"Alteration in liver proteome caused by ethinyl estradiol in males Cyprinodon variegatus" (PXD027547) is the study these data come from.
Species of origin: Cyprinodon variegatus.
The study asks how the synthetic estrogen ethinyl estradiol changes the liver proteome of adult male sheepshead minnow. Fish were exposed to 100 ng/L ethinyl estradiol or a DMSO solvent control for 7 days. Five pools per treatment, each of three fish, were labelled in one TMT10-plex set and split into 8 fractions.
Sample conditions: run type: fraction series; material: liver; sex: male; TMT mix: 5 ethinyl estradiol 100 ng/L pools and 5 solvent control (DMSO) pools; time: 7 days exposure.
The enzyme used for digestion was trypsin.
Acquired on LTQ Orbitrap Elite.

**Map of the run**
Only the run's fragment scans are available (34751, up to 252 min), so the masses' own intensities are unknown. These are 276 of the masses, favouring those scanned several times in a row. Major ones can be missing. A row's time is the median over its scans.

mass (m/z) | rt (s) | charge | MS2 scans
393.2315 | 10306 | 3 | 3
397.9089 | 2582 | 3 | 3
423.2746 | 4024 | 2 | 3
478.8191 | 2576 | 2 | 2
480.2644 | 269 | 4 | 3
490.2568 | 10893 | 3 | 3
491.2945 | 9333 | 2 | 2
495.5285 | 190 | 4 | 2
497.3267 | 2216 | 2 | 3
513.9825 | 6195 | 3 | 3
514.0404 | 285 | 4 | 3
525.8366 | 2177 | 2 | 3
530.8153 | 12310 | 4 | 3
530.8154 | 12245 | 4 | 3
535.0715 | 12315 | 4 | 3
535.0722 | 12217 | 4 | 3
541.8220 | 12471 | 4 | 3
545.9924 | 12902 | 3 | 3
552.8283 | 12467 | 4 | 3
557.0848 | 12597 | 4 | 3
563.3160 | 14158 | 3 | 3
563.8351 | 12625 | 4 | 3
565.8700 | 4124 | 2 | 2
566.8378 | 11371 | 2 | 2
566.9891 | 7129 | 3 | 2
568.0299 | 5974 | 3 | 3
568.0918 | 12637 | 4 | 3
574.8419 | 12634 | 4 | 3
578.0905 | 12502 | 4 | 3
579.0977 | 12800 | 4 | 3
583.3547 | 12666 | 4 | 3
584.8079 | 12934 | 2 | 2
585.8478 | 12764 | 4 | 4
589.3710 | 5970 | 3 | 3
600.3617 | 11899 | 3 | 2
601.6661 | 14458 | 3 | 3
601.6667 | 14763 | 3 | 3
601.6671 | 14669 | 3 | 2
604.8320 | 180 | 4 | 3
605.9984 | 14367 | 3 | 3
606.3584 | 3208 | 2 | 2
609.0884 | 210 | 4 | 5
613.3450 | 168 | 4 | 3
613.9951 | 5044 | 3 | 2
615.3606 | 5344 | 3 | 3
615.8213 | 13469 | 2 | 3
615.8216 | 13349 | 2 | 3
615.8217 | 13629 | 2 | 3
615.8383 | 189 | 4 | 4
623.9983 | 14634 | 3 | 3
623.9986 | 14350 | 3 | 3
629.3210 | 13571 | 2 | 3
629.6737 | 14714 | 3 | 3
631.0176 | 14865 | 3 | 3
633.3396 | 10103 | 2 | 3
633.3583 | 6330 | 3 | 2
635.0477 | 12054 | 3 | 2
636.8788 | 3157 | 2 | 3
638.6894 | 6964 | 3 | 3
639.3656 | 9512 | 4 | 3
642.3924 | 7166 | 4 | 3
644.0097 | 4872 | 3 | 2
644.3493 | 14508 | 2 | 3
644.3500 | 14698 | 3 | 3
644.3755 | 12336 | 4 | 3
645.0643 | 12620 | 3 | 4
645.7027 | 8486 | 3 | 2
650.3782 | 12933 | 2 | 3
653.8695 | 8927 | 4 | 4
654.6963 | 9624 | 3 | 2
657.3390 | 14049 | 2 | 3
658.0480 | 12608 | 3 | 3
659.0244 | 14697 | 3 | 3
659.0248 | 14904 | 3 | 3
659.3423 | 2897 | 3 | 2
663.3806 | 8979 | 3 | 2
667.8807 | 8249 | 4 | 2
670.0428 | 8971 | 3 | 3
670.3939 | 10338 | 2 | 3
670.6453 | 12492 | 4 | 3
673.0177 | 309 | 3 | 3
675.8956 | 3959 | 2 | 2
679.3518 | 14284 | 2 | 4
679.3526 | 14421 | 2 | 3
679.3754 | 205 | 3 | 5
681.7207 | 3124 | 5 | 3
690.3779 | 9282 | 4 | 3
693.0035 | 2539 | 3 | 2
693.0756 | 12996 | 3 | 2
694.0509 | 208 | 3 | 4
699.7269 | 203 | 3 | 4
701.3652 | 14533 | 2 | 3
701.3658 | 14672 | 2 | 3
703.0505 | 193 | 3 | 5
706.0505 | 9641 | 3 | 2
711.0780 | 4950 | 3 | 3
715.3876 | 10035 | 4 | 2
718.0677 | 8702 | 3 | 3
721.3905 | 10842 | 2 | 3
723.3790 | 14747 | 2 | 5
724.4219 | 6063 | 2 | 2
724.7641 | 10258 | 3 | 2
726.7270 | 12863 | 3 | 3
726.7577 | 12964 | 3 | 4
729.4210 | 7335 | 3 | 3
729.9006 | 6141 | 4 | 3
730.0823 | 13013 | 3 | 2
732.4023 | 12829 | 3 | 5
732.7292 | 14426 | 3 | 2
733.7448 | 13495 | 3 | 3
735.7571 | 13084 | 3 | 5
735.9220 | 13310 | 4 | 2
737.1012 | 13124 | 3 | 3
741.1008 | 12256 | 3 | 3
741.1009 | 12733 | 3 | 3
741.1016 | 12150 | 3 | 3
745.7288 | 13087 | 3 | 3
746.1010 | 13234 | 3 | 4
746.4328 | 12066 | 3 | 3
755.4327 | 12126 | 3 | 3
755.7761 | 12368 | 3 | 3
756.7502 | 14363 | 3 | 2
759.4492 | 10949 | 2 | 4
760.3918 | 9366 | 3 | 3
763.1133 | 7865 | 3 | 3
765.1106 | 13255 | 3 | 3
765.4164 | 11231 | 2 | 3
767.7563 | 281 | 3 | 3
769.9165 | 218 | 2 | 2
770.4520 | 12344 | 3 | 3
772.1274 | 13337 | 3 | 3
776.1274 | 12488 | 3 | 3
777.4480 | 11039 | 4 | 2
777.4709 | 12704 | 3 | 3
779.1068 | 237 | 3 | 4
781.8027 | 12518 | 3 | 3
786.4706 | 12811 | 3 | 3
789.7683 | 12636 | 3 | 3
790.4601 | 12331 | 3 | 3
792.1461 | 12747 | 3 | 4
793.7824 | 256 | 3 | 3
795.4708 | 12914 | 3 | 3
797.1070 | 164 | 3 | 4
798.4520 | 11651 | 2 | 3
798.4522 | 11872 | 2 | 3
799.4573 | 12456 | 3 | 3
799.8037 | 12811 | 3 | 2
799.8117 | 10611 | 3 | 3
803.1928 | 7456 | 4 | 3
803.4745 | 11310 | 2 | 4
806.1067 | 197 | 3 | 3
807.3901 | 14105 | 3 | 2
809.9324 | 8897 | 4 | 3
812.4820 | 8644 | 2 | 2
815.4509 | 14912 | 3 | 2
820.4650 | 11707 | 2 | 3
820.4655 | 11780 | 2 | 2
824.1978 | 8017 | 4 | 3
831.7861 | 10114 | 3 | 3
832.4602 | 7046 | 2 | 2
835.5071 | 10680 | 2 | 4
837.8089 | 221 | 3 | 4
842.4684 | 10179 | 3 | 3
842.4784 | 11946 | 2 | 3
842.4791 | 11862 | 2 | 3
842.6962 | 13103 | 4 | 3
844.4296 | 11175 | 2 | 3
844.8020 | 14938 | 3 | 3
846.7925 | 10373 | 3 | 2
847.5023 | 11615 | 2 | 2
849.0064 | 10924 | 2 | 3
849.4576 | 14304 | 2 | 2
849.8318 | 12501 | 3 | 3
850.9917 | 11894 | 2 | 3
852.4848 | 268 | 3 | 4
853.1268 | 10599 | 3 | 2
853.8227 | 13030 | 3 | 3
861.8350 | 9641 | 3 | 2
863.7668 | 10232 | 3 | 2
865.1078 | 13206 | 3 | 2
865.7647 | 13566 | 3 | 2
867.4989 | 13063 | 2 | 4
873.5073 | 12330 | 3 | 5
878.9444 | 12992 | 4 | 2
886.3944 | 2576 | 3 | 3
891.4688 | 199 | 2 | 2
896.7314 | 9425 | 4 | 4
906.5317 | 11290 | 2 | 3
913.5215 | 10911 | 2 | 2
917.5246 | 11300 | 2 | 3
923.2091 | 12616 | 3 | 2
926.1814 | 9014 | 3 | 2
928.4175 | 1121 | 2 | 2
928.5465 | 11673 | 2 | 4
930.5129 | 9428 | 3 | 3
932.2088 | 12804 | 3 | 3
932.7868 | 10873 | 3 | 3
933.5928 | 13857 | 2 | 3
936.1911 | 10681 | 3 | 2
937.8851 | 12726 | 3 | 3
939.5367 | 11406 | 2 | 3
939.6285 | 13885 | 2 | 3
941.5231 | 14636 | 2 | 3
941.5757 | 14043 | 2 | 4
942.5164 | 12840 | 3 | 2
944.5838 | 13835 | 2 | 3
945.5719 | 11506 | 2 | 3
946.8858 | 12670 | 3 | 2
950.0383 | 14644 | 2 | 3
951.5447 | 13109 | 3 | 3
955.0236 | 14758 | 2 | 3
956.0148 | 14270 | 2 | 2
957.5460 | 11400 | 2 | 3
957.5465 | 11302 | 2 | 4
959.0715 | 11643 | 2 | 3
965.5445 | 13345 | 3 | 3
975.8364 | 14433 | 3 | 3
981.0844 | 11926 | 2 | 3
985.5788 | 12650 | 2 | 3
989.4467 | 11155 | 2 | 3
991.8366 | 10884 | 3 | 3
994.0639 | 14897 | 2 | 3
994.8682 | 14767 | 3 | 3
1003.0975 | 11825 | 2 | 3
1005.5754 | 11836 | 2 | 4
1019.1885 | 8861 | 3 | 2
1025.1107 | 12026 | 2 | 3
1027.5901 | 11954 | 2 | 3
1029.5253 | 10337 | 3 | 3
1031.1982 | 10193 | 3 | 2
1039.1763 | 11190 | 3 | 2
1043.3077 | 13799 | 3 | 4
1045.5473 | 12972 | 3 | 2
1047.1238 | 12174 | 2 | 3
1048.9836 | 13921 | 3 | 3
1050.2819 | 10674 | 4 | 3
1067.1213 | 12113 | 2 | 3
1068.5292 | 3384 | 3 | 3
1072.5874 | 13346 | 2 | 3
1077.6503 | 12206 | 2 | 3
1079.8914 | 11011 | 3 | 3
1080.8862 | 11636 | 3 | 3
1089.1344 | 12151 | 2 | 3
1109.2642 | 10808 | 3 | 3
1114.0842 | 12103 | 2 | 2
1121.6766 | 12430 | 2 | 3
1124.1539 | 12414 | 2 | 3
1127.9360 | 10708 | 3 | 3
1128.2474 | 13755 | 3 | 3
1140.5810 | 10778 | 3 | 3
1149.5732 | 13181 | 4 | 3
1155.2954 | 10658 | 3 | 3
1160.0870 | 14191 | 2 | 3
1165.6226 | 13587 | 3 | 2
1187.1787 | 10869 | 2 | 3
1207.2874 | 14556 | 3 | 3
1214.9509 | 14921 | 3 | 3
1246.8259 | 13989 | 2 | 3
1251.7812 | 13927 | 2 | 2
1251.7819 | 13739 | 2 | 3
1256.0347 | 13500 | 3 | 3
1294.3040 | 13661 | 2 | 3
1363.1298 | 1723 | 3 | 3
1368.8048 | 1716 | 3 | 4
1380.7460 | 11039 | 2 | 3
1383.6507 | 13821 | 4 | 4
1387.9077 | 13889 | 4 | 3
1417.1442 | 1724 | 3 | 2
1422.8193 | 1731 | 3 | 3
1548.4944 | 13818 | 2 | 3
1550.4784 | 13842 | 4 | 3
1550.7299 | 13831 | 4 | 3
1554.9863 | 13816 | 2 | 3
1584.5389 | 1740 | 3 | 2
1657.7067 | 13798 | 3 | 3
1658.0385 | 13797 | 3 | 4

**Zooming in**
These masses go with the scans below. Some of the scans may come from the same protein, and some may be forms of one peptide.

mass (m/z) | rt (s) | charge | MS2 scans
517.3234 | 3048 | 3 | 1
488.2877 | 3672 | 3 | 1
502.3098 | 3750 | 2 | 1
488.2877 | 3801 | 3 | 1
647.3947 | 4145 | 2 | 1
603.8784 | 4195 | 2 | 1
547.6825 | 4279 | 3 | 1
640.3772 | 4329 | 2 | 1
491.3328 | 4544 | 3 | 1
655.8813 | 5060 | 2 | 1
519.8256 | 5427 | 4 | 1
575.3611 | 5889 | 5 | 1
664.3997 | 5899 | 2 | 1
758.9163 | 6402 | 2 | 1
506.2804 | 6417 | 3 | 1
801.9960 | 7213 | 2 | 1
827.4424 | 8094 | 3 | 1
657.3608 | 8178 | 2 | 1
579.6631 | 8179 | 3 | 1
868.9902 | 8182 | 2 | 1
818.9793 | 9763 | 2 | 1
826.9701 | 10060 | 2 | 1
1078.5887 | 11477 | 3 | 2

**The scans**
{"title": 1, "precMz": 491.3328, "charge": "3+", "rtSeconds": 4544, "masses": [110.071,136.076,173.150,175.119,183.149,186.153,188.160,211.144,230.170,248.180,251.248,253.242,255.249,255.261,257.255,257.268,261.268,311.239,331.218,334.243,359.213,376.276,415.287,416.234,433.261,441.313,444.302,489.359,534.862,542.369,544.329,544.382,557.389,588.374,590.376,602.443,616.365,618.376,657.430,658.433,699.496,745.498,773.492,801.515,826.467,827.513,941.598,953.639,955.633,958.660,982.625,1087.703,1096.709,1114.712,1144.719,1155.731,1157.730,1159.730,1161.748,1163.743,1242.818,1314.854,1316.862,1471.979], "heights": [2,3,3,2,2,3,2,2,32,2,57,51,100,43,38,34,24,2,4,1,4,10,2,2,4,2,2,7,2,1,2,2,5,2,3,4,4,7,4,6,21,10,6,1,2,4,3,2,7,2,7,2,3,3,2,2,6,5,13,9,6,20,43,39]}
Candidate: (tmt)-EGK(tmt)PLLK(tmt) (prob. 90%)
Annotated peaks: tag ion 230.170, a1 331.218, b1 359.213, y1 376.276, b2 416.234, y2 489.359, y6 2+ 557.389, y3 602.443, y4 699.496, a3 745.498, b3 773.492, b6 1096.709, precursor 1471.979

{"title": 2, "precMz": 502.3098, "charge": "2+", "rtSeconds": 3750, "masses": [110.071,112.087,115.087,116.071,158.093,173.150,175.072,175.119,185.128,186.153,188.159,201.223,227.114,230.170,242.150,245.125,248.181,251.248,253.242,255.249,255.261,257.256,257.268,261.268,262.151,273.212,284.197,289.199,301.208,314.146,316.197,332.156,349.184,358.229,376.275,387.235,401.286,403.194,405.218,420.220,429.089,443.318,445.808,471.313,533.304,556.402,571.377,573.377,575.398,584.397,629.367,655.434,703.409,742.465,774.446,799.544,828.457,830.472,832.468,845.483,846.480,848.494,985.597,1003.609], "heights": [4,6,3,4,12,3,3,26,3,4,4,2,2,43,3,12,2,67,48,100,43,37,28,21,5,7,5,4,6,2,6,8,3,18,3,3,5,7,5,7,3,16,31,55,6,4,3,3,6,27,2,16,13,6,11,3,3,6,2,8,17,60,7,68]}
Candidate: (tmt)-AGIIASSR (prob. 99%)
Annotated peaks: immonium R-NH3 112.087, y1-NH3 158.093, y1 175.119, tag ion 230.170, y2-NH3 245.125, y2 262.151, a1 273.212, int. GII 284.197, b1 301.208, y3-NH3 332.156, y3 349.184, b2 358.229, y4-NH3 403.194, y4 420.220, a3 443.318, b3 471.313, y5 533.304, a4 556.402, b4 584.397, y6-NH3 629.367, b5 655.434, y7 703.409, b6 742.465, precursor 1003.609

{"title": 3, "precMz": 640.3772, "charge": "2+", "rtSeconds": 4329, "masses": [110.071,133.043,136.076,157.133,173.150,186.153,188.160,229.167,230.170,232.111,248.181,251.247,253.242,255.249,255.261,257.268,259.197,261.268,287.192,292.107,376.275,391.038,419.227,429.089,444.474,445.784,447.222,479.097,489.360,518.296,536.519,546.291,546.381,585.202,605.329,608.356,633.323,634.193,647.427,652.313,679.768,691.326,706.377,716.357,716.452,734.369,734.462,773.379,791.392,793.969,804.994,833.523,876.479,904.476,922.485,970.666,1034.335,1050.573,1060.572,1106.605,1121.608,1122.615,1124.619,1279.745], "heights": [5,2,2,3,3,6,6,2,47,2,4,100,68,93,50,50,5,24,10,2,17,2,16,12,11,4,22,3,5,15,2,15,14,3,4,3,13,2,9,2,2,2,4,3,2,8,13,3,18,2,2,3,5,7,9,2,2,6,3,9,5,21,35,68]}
Candidate: (tmt)-GC(cam)VSTGLK(tmt) (prob. 99%)
Annotated peaks: immonium C(cam) 133.043, tag ion 230.170, a1 259.197, b1 287.192, y1 376.275, a2 419.227, b2 447.222, y2 489.360, a3 518.296, b3 546.291, y3 546.381, a4 605.329, b4 633.323, y4 647.427, a5 706.377, b5-H2O 716.357, y5-H2O 716.452, b5 734.369, y5 734.462, b6-H2O 773.379, b6 791.392, y6 833.523, a7 876.479, b7 904.476, precursor 1279.745

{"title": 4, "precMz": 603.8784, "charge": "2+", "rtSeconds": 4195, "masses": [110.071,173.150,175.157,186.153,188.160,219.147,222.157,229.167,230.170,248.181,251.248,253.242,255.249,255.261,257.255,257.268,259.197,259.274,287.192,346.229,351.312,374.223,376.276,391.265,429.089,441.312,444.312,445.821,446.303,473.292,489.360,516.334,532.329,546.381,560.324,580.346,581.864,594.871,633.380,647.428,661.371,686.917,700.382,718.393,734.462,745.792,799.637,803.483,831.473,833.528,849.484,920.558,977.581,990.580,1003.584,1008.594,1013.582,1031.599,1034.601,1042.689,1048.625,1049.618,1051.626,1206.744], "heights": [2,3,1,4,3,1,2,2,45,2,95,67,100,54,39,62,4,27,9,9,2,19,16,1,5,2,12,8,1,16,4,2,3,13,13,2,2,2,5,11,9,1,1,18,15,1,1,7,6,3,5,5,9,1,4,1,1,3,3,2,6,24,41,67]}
Candidate: (tmt)-GSVSTGLK(tmt) (prob. 99%)
Annotated peaks: tag ion 230.170, a1 259.197, b1 287.192, a2 346.229, b2 374.223, y1 376.276, b3 473.292, y2 489.360, a4 532.329, y3 546.381, b4 560.324, precursor-H2O 2+ 594.871, a5 633.380, y4 647.428, b5 661.371, b6-H2O 700.382, b6 718.393, y5 734.462, a7 803.483, b7 831.473, y6 833.528, y7 920.558, precursor 1206.744

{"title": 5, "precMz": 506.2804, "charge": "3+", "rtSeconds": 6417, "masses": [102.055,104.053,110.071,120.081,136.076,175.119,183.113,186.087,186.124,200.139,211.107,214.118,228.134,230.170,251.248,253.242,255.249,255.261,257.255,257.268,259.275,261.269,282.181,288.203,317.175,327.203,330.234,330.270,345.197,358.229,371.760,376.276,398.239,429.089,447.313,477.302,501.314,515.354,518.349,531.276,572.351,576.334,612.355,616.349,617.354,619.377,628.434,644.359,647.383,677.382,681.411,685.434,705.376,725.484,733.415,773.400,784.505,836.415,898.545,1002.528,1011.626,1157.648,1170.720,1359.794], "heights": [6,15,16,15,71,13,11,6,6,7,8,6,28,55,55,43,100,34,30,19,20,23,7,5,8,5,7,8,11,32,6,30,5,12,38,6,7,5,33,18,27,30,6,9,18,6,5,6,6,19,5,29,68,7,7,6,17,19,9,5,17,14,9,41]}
Candidate: (tmt)-QFAEMYAAK(tmt) (prob. 99%)
Annotated peaks: immonium E 102.055, immonium M 104.053, immonium F 120.081, immonium Y 136.076, tag ion 230.170, a1 330.234, b1 358.229, y1 376.276, y2 447.313, a2 477.302, y3 518.349, b3 576.334, a4 677.382, y4 681.411, b4 705.376, b5 836.415

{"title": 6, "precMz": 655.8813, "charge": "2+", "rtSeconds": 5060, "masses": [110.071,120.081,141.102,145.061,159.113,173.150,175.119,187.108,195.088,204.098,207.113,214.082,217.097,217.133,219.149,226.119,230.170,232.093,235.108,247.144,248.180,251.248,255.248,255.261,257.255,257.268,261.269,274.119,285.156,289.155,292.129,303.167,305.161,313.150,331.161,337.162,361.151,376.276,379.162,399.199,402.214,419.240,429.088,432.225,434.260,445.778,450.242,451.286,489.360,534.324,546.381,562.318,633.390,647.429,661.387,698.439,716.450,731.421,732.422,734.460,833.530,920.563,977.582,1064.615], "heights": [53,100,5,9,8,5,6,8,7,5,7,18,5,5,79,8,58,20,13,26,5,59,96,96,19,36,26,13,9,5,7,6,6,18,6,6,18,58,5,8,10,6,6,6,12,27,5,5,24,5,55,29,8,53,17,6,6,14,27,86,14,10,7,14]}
Relative to scan 4, this peptide measures about 104.01 Da heavier. Recurring here: that scan's y1, y2, y3, y4, y5, y6 and y7.
Candidate: VFSGSVSTGLK(tmt) (prob. 99%)
Annotated peaks: immonium F 120.081, int. SGS-H2O 214.082, a2 219.149, tag ion 230.170, int. SGS 232.093, b2 247.144, int. FSG-H2O 274.119, int. FSG 292.129, int. SGSV 331.161, y1 376.276, int. FSGS 379.162, y2 489.360, y3 546.381, y4 647.429, y5-H2O 716.450, y5 734.460, y6 833.530, y7 920.563, y8 977.582, y9 1064.615

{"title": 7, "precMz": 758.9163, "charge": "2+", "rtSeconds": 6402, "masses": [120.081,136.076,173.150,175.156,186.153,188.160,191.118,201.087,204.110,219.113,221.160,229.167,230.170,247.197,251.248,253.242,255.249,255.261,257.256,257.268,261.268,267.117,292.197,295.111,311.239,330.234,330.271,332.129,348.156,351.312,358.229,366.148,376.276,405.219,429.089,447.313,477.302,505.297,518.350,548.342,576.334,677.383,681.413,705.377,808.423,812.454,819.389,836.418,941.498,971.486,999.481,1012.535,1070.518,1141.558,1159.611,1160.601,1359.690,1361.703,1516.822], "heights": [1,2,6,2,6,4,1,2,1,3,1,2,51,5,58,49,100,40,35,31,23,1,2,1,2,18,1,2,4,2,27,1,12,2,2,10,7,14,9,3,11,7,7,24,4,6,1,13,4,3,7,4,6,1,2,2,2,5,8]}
Same neutral mass as scan 5, in a different charge state and at about the same time. The peaks in common include scan 5's b1, b3, b4, b5, y1, y2, y3 and y4.
Candidate: (tmt)-QFAEMYAAK(tmt) (prob. 99%)
Annotated peaks: immonium F 120.081, immonium Y 136.076, tag ion 230.170, a1 330.234, int. AEM 332.129, int. FAE 348.156, b1 358.229, int. MYA 366.148, y1 376.276, y2 447.313, a2 477.302, b2 505.297, y3 518.350, a3 548.342, b3 576.334, a4 677.383, y4 681.413, b4 705.377, a5 808.423, y5 812.454, b5-NH3 819.389, b5 836.418, y6 941.498, a6 971.486, b6 999.481, y7 1012.535, b7 1070.518, b8 1141.558, y8 1159.611, precursor 1516.822

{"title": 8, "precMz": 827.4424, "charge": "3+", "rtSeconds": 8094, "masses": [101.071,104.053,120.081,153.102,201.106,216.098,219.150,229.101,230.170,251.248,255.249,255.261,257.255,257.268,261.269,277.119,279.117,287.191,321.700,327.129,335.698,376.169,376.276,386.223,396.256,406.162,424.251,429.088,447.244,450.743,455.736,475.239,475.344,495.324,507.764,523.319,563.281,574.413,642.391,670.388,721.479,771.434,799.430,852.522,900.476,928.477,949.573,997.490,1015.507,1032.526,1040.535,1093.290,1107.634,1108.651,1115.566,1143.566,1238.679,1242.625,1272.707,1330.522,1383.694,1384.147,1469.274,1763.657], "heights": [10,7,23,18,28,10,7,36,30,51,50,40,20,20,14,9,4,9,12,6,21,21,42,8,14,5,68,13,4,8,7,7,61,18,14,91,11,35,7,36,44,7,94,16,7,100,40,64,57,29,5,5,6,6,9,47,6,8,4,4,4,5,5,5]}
Candidate: (tmt)-GHVFEESQVMGTPMFVVK(tmt) (prob. 99%)
Annotated peaks: immonium Q 101.071, immonium M 104.053, immonium F 120.081, int. PM-CO 201.106, int. SQ 216.098, int. PM 229.101, tag ion 230.170, int. FE 277.119, int. MF 279.117, b1 287.191, b4 2+ 335.698, int. PMF 376.169, y1 376.276, a2 396.256, int. FEE 406.162, b2 424.251, b6-H2O 2+ 455.736, int. PMFV 475.239, y2 475.344, a3 495.324, b3 523.319, b8-H2O 2+ 563.281, y3 574.413, a4 642.391, b4 670.388, y4 721.479, a5 771.434, b5 799.430, y5 852.522, a6 900.476, b6 928.477, y6 949.573, b7-H2O 997.490, b7 1015.507, y8 1107.634, a8 1115.566, b8 1143.566, y9 1238.679, b9 1242.625

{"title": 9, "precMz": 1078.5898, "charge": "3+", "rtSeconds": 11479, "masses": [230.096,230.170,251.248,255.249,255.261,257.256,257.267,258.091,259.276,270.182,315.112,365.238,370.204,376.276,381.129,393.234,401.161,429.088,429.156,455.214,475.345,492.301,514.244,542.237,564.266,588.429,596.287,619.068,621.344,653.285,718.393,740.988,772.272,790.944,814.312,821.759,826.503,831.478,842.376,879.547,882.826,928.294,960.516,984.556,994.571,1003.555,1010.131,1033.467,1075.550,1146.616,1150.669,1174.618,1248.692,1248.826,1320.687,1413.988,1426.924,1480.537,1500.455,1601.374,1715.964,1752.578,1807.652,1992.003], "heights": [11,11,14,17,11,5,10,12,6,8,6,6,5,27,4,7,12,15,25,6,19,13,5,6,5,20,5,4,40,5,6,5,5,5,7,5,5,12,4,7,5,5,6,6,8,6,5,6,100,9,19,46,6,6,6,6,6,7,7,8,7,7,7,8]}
Candidate: (tmt)-YVEPIEDVPC(cam)GNIVGLVGVDQYLVK(tmt) (prob. 99%)
Annotated peaks: int. PC(cam)-CO 230.096, tag ion 230.170, int. PC(cam) 258.091, int. IVG 270.182, int. PC(cam)G 315.112, a1 365.238, y1 376.276, b1 393.234, int. PC(cam)GN 429.156, int. PIED 455.214, y2 475.345, b2 492.301, int. PC(cam)GNI 542.237, y3 588.429, b3 621.344, b4 718.393, b5 831.478, y5 879.547, b6 960.516, y6 994.571, b7 1075.550, a8 1146.616, y8 1150.669, b8 1174.618

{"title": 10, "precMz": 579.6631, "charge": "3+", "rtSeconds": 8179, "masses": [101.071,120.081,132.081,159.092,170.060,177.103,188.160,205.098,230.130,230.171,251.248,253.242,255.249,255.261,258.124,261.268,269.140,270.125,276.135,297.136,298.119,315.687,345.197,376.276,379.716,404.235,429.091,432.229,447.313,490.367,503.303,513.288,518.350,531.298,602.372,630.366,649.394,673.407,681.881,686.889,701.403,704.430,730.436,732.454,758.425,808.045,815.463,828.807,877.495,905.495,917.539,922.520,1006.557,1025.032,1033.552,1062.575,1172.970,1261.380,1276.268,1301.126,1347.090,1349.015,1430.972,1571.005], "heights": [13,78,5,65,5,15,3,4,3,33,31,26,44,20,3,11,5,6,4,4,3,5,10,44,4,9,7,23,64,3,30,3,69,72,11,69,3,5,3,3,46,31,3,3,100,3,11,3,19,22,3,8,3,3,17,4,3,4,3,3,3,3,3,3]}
Candidate: (tmt)-DSVVAGFQWAAK(tmt) (prob. 99%)
Annotated peaks: immonium Q 101.071, immonium F 120.081, immonium W 159.092, int. GF-CO 177.103, int. GF 205.098, int. WA-CO 230.130, tag ion 230.171, int. WA 258.124, int. FQ 276.135, b1 345.197, y1 376.276, a2 404.235, b2 432.229, y2 447.313, a3 503.303, b3-H2O 513.288, y3 518.350, b3 531.298, a4 602.372, b4 630.366, a5 673.407, b5 701.403, y4 704.430, b6 758.425, y5-NH3 815.463, a7 877.495, b7 905.495, b8 1033.552

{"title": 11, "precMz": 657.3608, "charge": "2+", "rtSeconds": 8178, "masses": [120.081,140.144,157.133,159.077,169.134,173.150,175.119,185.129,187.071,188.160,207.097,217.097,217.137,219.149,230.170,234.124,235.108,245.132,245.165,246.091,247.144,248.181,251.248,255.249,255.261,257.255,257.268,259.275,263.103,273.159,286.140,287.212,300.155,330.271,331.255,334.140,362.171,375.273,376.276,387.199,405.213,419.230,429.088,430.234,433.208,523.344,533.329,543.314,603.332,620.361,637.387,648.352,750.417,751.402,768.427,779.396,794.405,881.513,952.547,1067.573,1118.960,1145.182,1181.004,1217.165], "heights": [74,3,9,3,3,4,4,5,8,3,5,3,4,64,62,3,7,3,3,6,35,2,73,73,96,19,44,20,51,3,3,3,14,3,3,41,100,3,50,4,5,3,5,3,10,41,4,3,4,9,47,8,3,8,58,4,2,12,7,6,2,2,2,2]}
Candidate: VFDAIMNFK(tmt) (prob. 99%)
Annotated peaks: immonium F 120.081, int. AI-CO 157.133, int. DA-CO 159.077, int. AI 185.129, int. DA 187.071, int. IM-CO 217.137, a2 219.149, tag ion 230.170, int. FD-CO 235.108, int. IM 245.132, int. MN 246.091, b2 247.144, int. FD 263.103, int. DAI 300.155, int. FDA 334.140, b3 362.171, y1 376.276, a4 405.213, b4 433.208, y2 523.344, y3-NH3 620.361, y3 637.387, precursor-H2O 2+ 648.352, y4-H2O 750.417, y4-NH3 751.402, y4 768.427, y5 881.513, y6 952.547, y7 1067.573

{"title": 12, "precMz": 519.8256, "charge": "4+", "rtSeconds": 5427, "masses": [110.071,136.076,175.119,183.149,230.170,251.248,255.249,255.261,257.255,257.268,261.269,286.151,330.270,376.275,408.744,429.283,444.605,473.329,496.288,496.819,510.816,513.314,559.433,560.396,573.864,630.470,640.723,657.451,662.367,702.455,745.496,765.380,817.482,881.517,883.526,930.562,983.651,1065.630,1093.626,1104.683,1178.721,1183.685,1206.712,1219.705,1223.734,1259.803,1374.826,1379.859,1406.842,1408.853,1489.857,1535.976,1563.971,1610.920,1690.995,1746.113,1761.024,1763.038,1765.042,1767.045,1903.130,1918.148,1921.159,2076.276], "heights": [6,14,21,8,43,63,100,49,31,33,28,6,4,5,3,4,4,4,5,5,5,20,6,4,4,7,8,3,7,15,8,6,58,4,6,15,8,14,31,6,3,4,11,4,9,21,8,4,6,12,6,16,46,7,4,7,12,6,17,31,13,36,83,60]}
Candidate: (tmt)-K(tmt)DDLYLK(tmt)PIQR (prob. 99%)
Annotated peaks: immonium Y 136.076, y1 175.119, tag ion 230.170, y2-NH3 286.151, y4-NH3 496.288, y4 513.314, a1 559.433, y7 2+ 573.864, b2 702.455, b3 817.482, b4 930.562, y6 983.651, a5 1065.630, b5 1093.626, a6 1178.721, b6 1206.712, y8 1259.803, y9 1374.826, y10 1489.857, a7 1535.976, b7 1563.971, precursor 2076.276

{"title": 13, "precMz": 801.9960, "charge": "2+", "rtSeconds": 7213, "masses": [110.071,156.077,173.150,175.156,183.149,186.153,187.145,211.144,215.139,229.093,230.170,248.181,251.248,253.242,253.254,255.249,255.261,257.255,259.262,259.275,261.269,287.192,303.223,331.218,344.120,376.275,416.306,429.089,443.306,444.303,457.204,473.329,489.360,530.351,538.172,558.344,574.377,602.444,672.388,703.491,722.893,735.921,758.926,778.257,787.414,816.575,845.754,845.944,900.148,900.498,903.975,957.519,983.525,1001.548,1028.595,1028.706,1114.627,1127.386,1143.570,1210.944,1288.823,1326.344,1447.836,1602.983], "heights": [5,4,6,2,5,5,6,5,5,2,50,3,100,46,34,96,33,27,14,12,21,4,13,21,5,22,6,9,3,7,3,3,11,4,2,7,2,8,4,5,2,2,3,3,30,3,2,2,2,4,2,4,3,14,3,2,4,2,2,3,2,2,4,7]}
Candidate: (tmt)-TINNDITLIK(tmt) (prob. 95%)
Annotated peaks: tag ion 230.170, a1 303.223, b1 331.218, int. NND 344.120, y1 376.275, a2 416.306, b2 444.303, int. INND 457.204, y2 489.360, a3 530.351, b3 558.344, y3 602.444, b4 672.388, y4 703.491, b5 787.414, y5 816.575, b6 900.498, b7 1001.548, b8 1114.627, precursor 1602.983

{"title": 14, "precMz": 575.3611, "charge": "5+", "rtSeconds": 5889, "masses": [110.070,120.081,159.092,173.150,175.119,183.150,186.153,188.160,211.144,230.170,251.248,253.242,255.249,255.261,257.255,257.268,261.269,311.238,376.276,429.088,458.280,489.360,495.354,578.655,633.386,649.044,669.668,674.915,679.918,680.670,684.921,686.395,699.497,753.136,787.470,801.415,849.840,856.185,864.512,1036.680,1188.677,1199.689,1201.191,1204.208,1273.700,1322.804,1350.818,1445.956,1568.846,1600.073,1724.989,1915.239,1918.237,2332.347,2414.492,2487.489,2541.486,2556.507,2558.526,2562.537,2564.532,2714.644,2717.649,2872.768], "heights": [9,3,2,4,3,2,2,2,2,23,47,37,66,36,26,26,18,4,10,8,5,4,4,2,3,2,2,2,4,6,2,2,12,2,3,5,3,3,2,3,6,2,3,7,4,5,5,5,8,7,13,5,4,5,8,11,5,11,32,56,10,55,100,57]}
Against scan 1, this peptide measures about 1400.79 Da heavier. Recurring here: scan 1's y1, y2 and y4.
Candidate: (tmt)-LDVEDK(tmt)DK(tmt)EGK(tmt)PLLK(tmt) (prob. 90%)
Annotated peaks: tag ion 230.170, y1 376.276, b2 458.280, y2 489.360, b4 686.395, y4 699.497, b5 801.415, y10 2+ 1036.680, b7 1273.700, y8 1600.073, precursor 2872.768

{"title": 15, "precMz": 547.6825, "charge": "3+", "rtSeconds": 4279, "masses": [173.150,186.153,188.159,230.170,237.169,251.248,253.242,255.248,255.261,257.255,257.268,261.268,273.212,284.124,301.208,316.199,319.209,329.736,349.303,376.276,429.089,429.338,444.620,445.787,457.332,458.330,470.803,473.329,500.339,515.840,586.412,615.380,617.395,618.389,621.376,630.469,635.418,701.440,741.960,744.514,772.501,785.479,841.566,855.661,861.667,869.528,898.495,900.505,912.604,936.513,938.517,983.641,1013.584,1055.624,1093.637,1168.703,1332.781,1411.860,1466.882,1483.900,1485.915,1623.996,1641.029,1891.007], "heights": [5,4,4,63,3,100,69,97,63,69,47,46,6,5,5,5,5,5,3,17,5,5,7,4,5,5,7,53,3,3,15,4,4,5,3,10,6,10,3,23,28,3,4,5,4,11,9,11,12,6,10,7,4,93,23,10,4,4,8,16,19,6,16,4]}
Candidate: (tmt)-AK(tmt)NPADLPK(tmt) (prob. 99%)
Annotated peaks: tag ion 230.170, y2 2+ 237.169, a1 273.212, int. PAD 284.124, b1 301.208, b2 2+ 329.736, y1 376.276, b5 2+ 470.803, y2 473.329, y3 586.412, a2 630.469, y4 701.440, a3 744.514, b3 772.501, y6 869.528, b6 1055.624, b7 1168.703, precursor 1641.029

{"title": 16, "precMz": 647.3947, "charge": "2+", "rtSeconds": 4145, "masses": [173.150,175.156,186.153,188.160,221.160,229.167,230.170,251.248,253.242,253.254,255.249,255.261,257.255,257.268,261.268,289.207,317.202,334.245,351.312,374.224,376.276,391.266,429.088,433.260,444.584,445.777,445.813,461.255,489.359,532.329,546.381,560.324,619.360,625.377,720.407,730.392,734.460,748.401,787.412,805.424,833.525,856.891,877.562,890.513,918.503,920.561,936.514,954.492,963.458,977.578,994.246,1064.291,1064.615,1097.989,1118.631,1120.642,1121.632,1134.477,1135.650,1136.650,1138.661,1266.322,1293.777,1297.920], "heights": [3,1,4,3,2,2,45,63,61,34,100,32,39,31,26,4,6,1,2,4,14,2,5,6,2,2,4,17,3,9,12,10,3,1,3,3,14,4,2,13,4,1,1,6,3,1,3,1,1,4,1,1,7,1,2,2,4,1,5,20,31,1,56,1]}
Against scan 6, the neutral mass is about 16.97 Da lighter. The peaks in common include scan 6's y1, y2, y3, y5, y6, y7 and y8.
Candidate: (tmt)-SGSVSTGLK(tmt) (prob. 99%)
Annotated peaks: tag ion 230.170, a1 289.207, b1 317.202, b2 374.224, y1 376.276, a3 433.260, b3 461.255, y2 489.359, a4 532.329, y3 546.381, b4 560.324, a6 720.407, b6-H2O 730.392, y5 734.460, b6 748.401, b7-H2O 787.412, b7 805.424, y6 833.525, a8 890.513, b8 918.503, y7 920.561, y8 977.578, precursor 1293.777

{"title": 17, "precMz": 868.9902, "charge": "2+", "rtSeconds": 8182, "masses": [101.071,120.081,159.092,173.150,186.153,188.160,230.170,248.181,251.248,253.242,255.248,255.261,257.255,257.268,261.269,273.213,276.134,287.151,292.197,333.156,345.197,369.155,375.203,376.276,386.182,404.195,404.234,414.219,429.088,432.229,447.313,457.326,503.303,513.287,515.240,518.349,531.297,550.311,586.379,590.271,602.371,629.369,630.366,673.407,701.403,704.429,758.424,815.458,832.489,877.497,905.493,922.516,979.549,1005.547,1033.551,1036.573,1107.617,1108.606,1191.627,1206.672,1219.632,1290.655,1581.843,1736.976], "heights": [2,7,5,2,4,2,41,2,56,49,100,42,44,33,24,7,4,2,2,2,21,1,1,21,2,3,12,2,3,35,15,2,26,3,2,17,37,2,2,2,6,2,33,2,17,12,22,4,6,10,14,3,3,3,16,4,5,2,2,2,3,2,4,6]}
Same neutral mass as scan 10, at another charge and at about the same time. The peaks in common include that scan's b5, b6, b7, b8, y1, y2, y3 and y4.
Candidate: (tmt)-DSVVAGFQWAAK(tmt) (prob. 99%)
Annotated peaks: immonium Q 101.071, immonium F 120.081, immonium W 159.092, tag ion 230.170, int. FQ 276.134, int. GFQ 333.156, b1 345.197, int. VAGF 375.203, y1 376.276, int. QWA 386.182, int. AGFQ 404.195, a2 404.234, b2-H2O 414.219, b2 432.229, y2 447.313, a3 503.303, b3-H2O 513.287, y3 518.349, b3 531.297, a4 602.371, b4 630.366, a5 673.407, b5 701.403, y4 704.429, b6 758.424, y5-NH3 815.458, y5 832.489, a7 877.497, b7 905.493, y6 979.549, b8 1033.551, y7 1036.573, y8 1107.617, b9 1219.632, precursor 1736.976

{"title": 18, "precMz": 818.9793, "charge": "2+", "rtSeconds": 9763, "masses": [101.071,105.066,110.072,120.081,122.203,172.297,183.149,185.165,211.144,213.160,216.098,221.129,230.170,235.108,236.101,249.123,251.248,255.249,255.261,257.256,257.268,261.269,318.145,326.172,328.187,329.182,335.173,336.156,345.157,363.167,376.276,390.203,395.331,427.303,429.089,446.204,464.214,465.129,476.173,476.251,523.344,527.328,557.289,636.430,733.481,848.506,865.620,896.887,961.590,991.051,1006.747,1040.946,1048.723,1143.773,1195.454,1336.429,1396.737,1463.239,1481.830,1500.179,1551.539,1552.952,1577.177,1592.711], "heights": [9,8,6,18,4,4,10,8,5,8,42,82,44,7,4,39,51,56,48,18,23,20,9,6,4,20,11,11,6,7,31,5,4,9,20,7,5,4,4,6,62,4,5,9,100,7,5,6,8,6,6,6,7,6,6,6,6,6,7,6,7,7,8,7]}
Candidate: TFSQLVLDPIFK(tmt) (prob. 99%)
Annotated peaks: immonium Q 101.071, immonium F 120.081, a2 221.129, tag ion 230.170, b2 249.123, b3-H2O 318.145, int. LDP 326.172, int. VLD 328.187, int. SQL 329.182, b3 336.156, int. FSQ-H2O 345.157, int. FSQ 363.167, y1 376.276, b4-H2O 446.204, b4 464.214, int. FSQL 476.251, y2 523.344, y3 636.430, y4 733.481, y5 848.506, y6 961.590

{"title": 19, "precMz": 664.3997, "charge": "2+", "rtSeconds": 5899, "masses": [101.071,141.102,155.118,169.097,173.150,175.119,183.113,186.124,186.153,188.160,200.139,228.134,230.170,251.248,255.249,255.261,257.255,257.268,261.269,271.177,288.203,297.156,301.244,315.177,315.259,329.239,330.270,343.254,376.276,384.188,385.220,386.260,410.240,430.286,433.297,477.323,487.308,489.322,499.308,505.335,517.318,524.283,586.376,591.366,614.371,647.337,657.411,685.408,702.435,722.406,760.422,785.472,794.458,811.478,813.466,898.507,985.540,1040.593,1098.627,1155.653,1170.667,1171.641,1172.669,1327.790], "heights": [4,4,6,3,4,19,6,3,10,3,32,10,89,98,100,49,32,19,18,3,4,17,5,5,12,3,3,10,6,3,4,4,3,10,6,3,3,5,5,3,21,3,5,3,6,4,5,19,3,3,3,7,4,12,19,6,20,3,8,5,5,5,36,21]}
Candidate: (tmt)-LSSPAQINLR (prob. 99%)
Annotated peaks: immonium Q 101.071, y1 175.119, tag ion 230.170, y2-NH3 271.177, y2 288.203, int. PAQ 297.156, a1 315.259, b1 343.254, int. SPAQ 384.188, y3-NH3 385.220, int. PAQI 410.240, b2 430.286, a3 489.322, b3-H2O 499.308, b3 517.318, int. PAQIN 524.283, a4 586.376, b4 614.371, a5 657.411, b5 685.408, a6 785.472, y7-NH3 794.458, y7 811.478, b6 813.466, y8 898.507, y9 985.540, b8 1040.593, precursor 1327.790

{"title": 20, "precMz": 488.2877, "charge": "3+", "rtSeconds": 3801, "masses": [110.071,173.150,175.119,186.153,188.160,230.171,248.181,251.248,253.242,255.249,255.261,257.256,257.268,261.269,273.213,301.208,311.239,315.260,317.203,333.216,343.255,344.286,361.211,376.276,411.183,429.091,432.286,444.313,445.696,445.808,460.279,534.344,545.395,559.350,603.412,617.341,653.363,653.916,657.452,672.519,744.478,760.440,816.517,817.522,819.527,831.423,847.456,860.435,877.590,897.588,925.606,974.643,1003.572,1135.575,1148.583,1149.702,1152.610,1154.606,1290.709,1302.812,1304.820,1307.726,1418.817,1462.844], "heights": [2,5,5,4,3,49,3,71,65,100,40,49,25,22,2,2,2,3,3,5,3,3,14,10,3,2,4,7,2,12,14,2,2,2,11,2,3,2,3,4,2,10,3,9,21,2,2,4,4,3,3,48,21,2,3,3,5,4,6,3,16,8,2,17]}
Candidate: (tmt)-MVPTTDK(tmt)GR (prob. 85%)
Annotated peaks: y1 175.119, tag ion 230.171, a1 333.216, b1 361.211, a2 432.286, b2 460.279, y7 1003.572, precursor 1462.844

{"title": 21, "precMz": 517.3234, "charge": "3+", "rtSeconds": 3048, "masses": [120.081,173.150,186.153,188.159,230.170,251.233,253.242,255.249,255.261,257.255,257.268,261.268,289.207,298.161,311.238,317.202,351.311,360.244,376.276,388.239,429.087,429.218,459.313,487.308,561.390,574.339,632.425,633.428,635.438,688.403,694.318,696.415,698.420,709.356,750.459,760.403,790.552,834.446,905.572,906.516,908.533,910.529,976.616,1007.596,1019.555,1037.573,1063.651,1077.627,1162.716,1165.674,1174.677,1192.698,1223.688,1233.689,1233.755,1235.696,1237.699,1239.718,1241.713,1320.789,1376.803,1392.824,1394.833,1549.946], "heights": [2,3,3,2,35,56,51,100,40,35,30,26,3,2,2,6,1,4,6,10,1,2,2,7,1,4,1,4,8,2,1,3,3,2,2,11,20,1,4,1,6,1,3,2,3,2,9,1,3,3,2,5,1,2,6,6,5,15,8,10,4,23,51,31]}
Candidate: (tmt)-SAVSADGK(tmt)K(tmt) (prob. 90%)
Annotated peaks: tag ion 230.170, a1 289.207, b1 317.202, a2 360.244, y1 376.276, b2 388.239, a3 459.313, b3 487.308, b4 574.339, b6 760.403, y3 790.552, y5 976.616, y6 1063.651, y7 1162.716, b8 1174.677, y8 1233.755, precursor 1549.946

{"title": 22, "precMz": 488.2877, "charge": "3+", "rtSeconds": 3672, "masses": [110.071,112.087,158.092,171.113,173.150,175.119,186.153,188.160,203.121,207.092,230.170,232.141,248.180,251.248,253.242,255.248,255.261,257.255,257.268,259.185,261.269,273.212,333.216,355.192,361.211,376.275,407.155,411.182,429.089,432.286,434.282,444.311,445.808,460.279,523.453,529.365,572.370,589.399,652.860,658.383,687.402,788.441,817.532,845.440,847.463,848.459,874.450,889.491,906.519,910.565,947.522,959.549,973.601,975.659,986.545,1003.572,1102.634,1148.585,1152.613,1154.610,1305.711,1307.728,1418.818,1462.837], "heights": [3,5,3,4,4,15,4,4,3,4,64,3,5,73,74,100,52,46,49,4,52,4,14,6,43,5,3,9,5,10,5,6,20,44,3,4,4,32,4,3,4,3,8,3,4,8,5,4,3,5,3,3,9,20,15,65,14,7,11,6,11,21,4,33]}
Same precursor as scan 20, but 2 min earlier. Shared peaks include scan 20's b1, b2, y1 and y7.
Candidate: (tmt)-MVPTTDK(tmt)GR (prob. 99%)
Annotated peaks: immonium R-NH3 112.087, y1-NH3 158.092, y1 175.119, tag ion 230.170, y2 232.141, a1 333.216, b1 361.211, a2 432.286, b2 460.279, y3-NH3 572.370, y3 589.399, b4 658.383, y4-NH3 687.402, y5-NH3 788.441, b6 874.450, y6-NH3 889.491, y6 906.519, y7-NH3 986.545, y7 1003.572, y8 1102.634, precursor 1462.837

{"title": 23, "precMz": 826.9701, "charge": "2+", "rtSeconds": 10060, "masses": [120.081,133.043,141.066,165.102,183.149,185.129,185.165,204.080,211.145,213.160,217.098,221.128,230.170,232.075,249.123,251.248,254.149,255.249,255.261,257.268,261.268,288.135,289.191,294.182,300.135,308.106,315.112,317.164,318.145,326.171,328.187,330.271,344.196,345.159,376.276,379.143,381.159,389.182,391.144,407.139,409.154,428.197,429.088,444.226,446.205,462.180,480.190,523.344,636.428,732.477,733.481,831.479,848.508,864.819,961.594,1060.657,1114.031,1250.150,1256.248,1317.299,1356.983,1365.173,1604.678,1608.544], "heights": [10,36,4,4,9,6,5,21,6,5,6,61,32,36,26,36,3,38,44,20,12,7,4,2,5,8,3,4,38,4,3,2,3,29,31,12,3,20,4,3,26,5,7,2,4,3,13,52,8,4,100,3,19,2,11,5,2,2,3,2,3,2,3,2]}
Candidate: TFC(cam)ALVLDPIFK(tmt) (prob. 99%)
Annotated peaks: immonium F 120.081, immonium C(cam) 133.043, int. PI-CO 183.149, int. AL 185.129, int. LV-CO 185.165, int. C(cam)A-CO 204.080, int. PI 211.145, int. LV 213.160, a2 221.128, tag ion 230.170, int. C(cam)A 232.075, b2 249.123, int. FC(cam) 308.106, int. LDP 326.171, int. VLD 328.187, int. C(cam)AL 345.159, y1 376.276, int. FC(cam)A 379.143, a3 381.159, b3-H2O 391.144, b3 409.154, int. C(cam)ALV 444.226, b4-H2O 462.180, b4 480.190, y2 523.344, y3 636.428, y4 733.481, y5-NH3 831.479, y5 848.508, y6 961.594, y7 1060.657

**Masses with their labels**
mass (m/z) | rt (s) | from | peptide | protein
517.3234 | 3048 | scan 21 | (tmt)-SAVSADGK(tmt)K(tmt) | Eukaryotic translation elongation factor 2 (A0A3Q2CGD0)
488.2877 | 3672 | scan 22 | (tmt)-MVPTTDK(tmt)GR | Eukaryotic translation elongation factor 2 (A0A3Q2CGD0)
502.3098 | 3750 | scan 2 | (tmt)-AGIIASSR | a variant or close relative of Eukaryotic translation elongation factor 2 (A0A3Q2CGD0)
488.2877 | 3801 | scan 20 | (tmt)-MVPTTDK(tmt)GR | Eukaryotic translation elongation factor 2 (A0A3Q2CGD0)
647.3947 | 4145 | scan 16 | (tmt)-SGSVSTGLK(tmt) | Eukaryotic translation elongation factor 2 (A0A3Q2CGD0)
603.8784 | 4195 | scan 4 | (tmt)-GSVSTGLK(tmt) | Eukaryotic translation elongation factor 2 (A0A3Q2CGD0)
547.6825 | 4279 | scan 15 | (tmt)-AK(tmt)NPADLPK(tmt) | Eukaryotic translation elongation factor 2 (A0A3Q2CGD0)
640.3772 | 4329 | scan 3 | (tmt)-GC(cam)VSTGLK(tmt) | a variant or close relative of Eukaryotic translation elongation factor 2 (A0A3Q2CGD0)
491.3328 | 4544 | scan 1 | (tmt)-EGK(tmt)PLLK(tmt) | Eukaryotic translation elongation factor 2 (A0A3Q2CGD0)
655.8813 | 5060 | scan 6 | VFSGSVSTGLK(tmt) | Eukaryotic translation elongation factor 2 (A0A3Q2CGD0)
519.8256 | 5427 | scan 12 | (tmt)-K(tmt)DDLYLK(tmt)PIQR | Eukaryotic translation elongation factor 2 (A0A3Q2CGD0)
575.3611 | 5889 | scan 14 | (tmt)-LDVEDK(tmt)DK(tmt)EGK(tmt)PLLK(tmt) | Eukaryotic translation elongation factor 2 (A0A3Q2CGD0)
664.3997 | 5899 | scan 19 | (tmt)-LSSPAQINLR | chymotrypsin (A0A3Q2C965)
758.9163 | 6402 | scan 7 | (tmt)-QFAEMYAAK(tmt) | Eukaryotic translation elongation factor 2 (A0A3Q2CGD0)
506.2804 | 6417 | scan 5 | (tmt)-QFAEMYAAK(tmt) | Eukaryotic translation elongation factor 2 (A0A3Q2CGD0)
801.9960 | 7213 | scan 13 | (tmt)-TINNDITLIK(tmt) | chymotrypsin (A0A3Q2C965)
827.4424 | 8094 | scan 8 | (tmt)-GHVFEESQVMGTPMFVVK(tmt) | a variant or close relative of Eukaryotic translation elongation factor 2 (A0A3Q2CGD0)
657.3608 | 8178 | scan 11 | VFDAIMNFK(tmt) | Eukaryotic translation elongation factor 2 (A0A3Q2CGD0)
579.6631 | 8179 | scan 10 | (tmt)-DSVVAGFQWAAK(tmt) | Eukaryotic translation elongation factor 2 (A0A3Q2CGD0)
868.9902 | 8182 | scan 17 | (tmt)-DSVVAGFQWAAK(tmt) | Eukaryotic translation elongation factor 2 (A0A3Q2CGD0)
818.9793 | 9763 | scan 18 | TFSQLVLDPIFK(tmt) | a variant or close relative of Eukaryotic translation elongation factor 2 (A0A3Q2CGD0)
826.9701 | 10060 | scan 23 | TFC(cam)ALVLDPIFK(tmt) | Eukaryotic translation elongation factor 2 (A0A3Q2CGD0)
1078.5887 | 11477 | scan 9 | (tmt)-YVEPIEDVPC(cam)GNIVGLVGVDQYLVK(tmt) | Eukaryotic translation elongation factor 2 (A0A3Q2CGD0)

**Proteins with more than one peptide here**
- Scans 1, 2, 3, 4, 5, 6, 7, 8, 9, 10, 11, 12, 14, 15, 16, 17, 18, 20, 21, 22 and 23: 18 peptides of Eukaryotic translation elongation factor 2 (A0A3Q2CGD0) or of its close relatives.
- Scans 13 and 19: 2 peptides of chymotrypsin (A0A3Q2C965). These scans cover residues 116-135 of its 263 residues.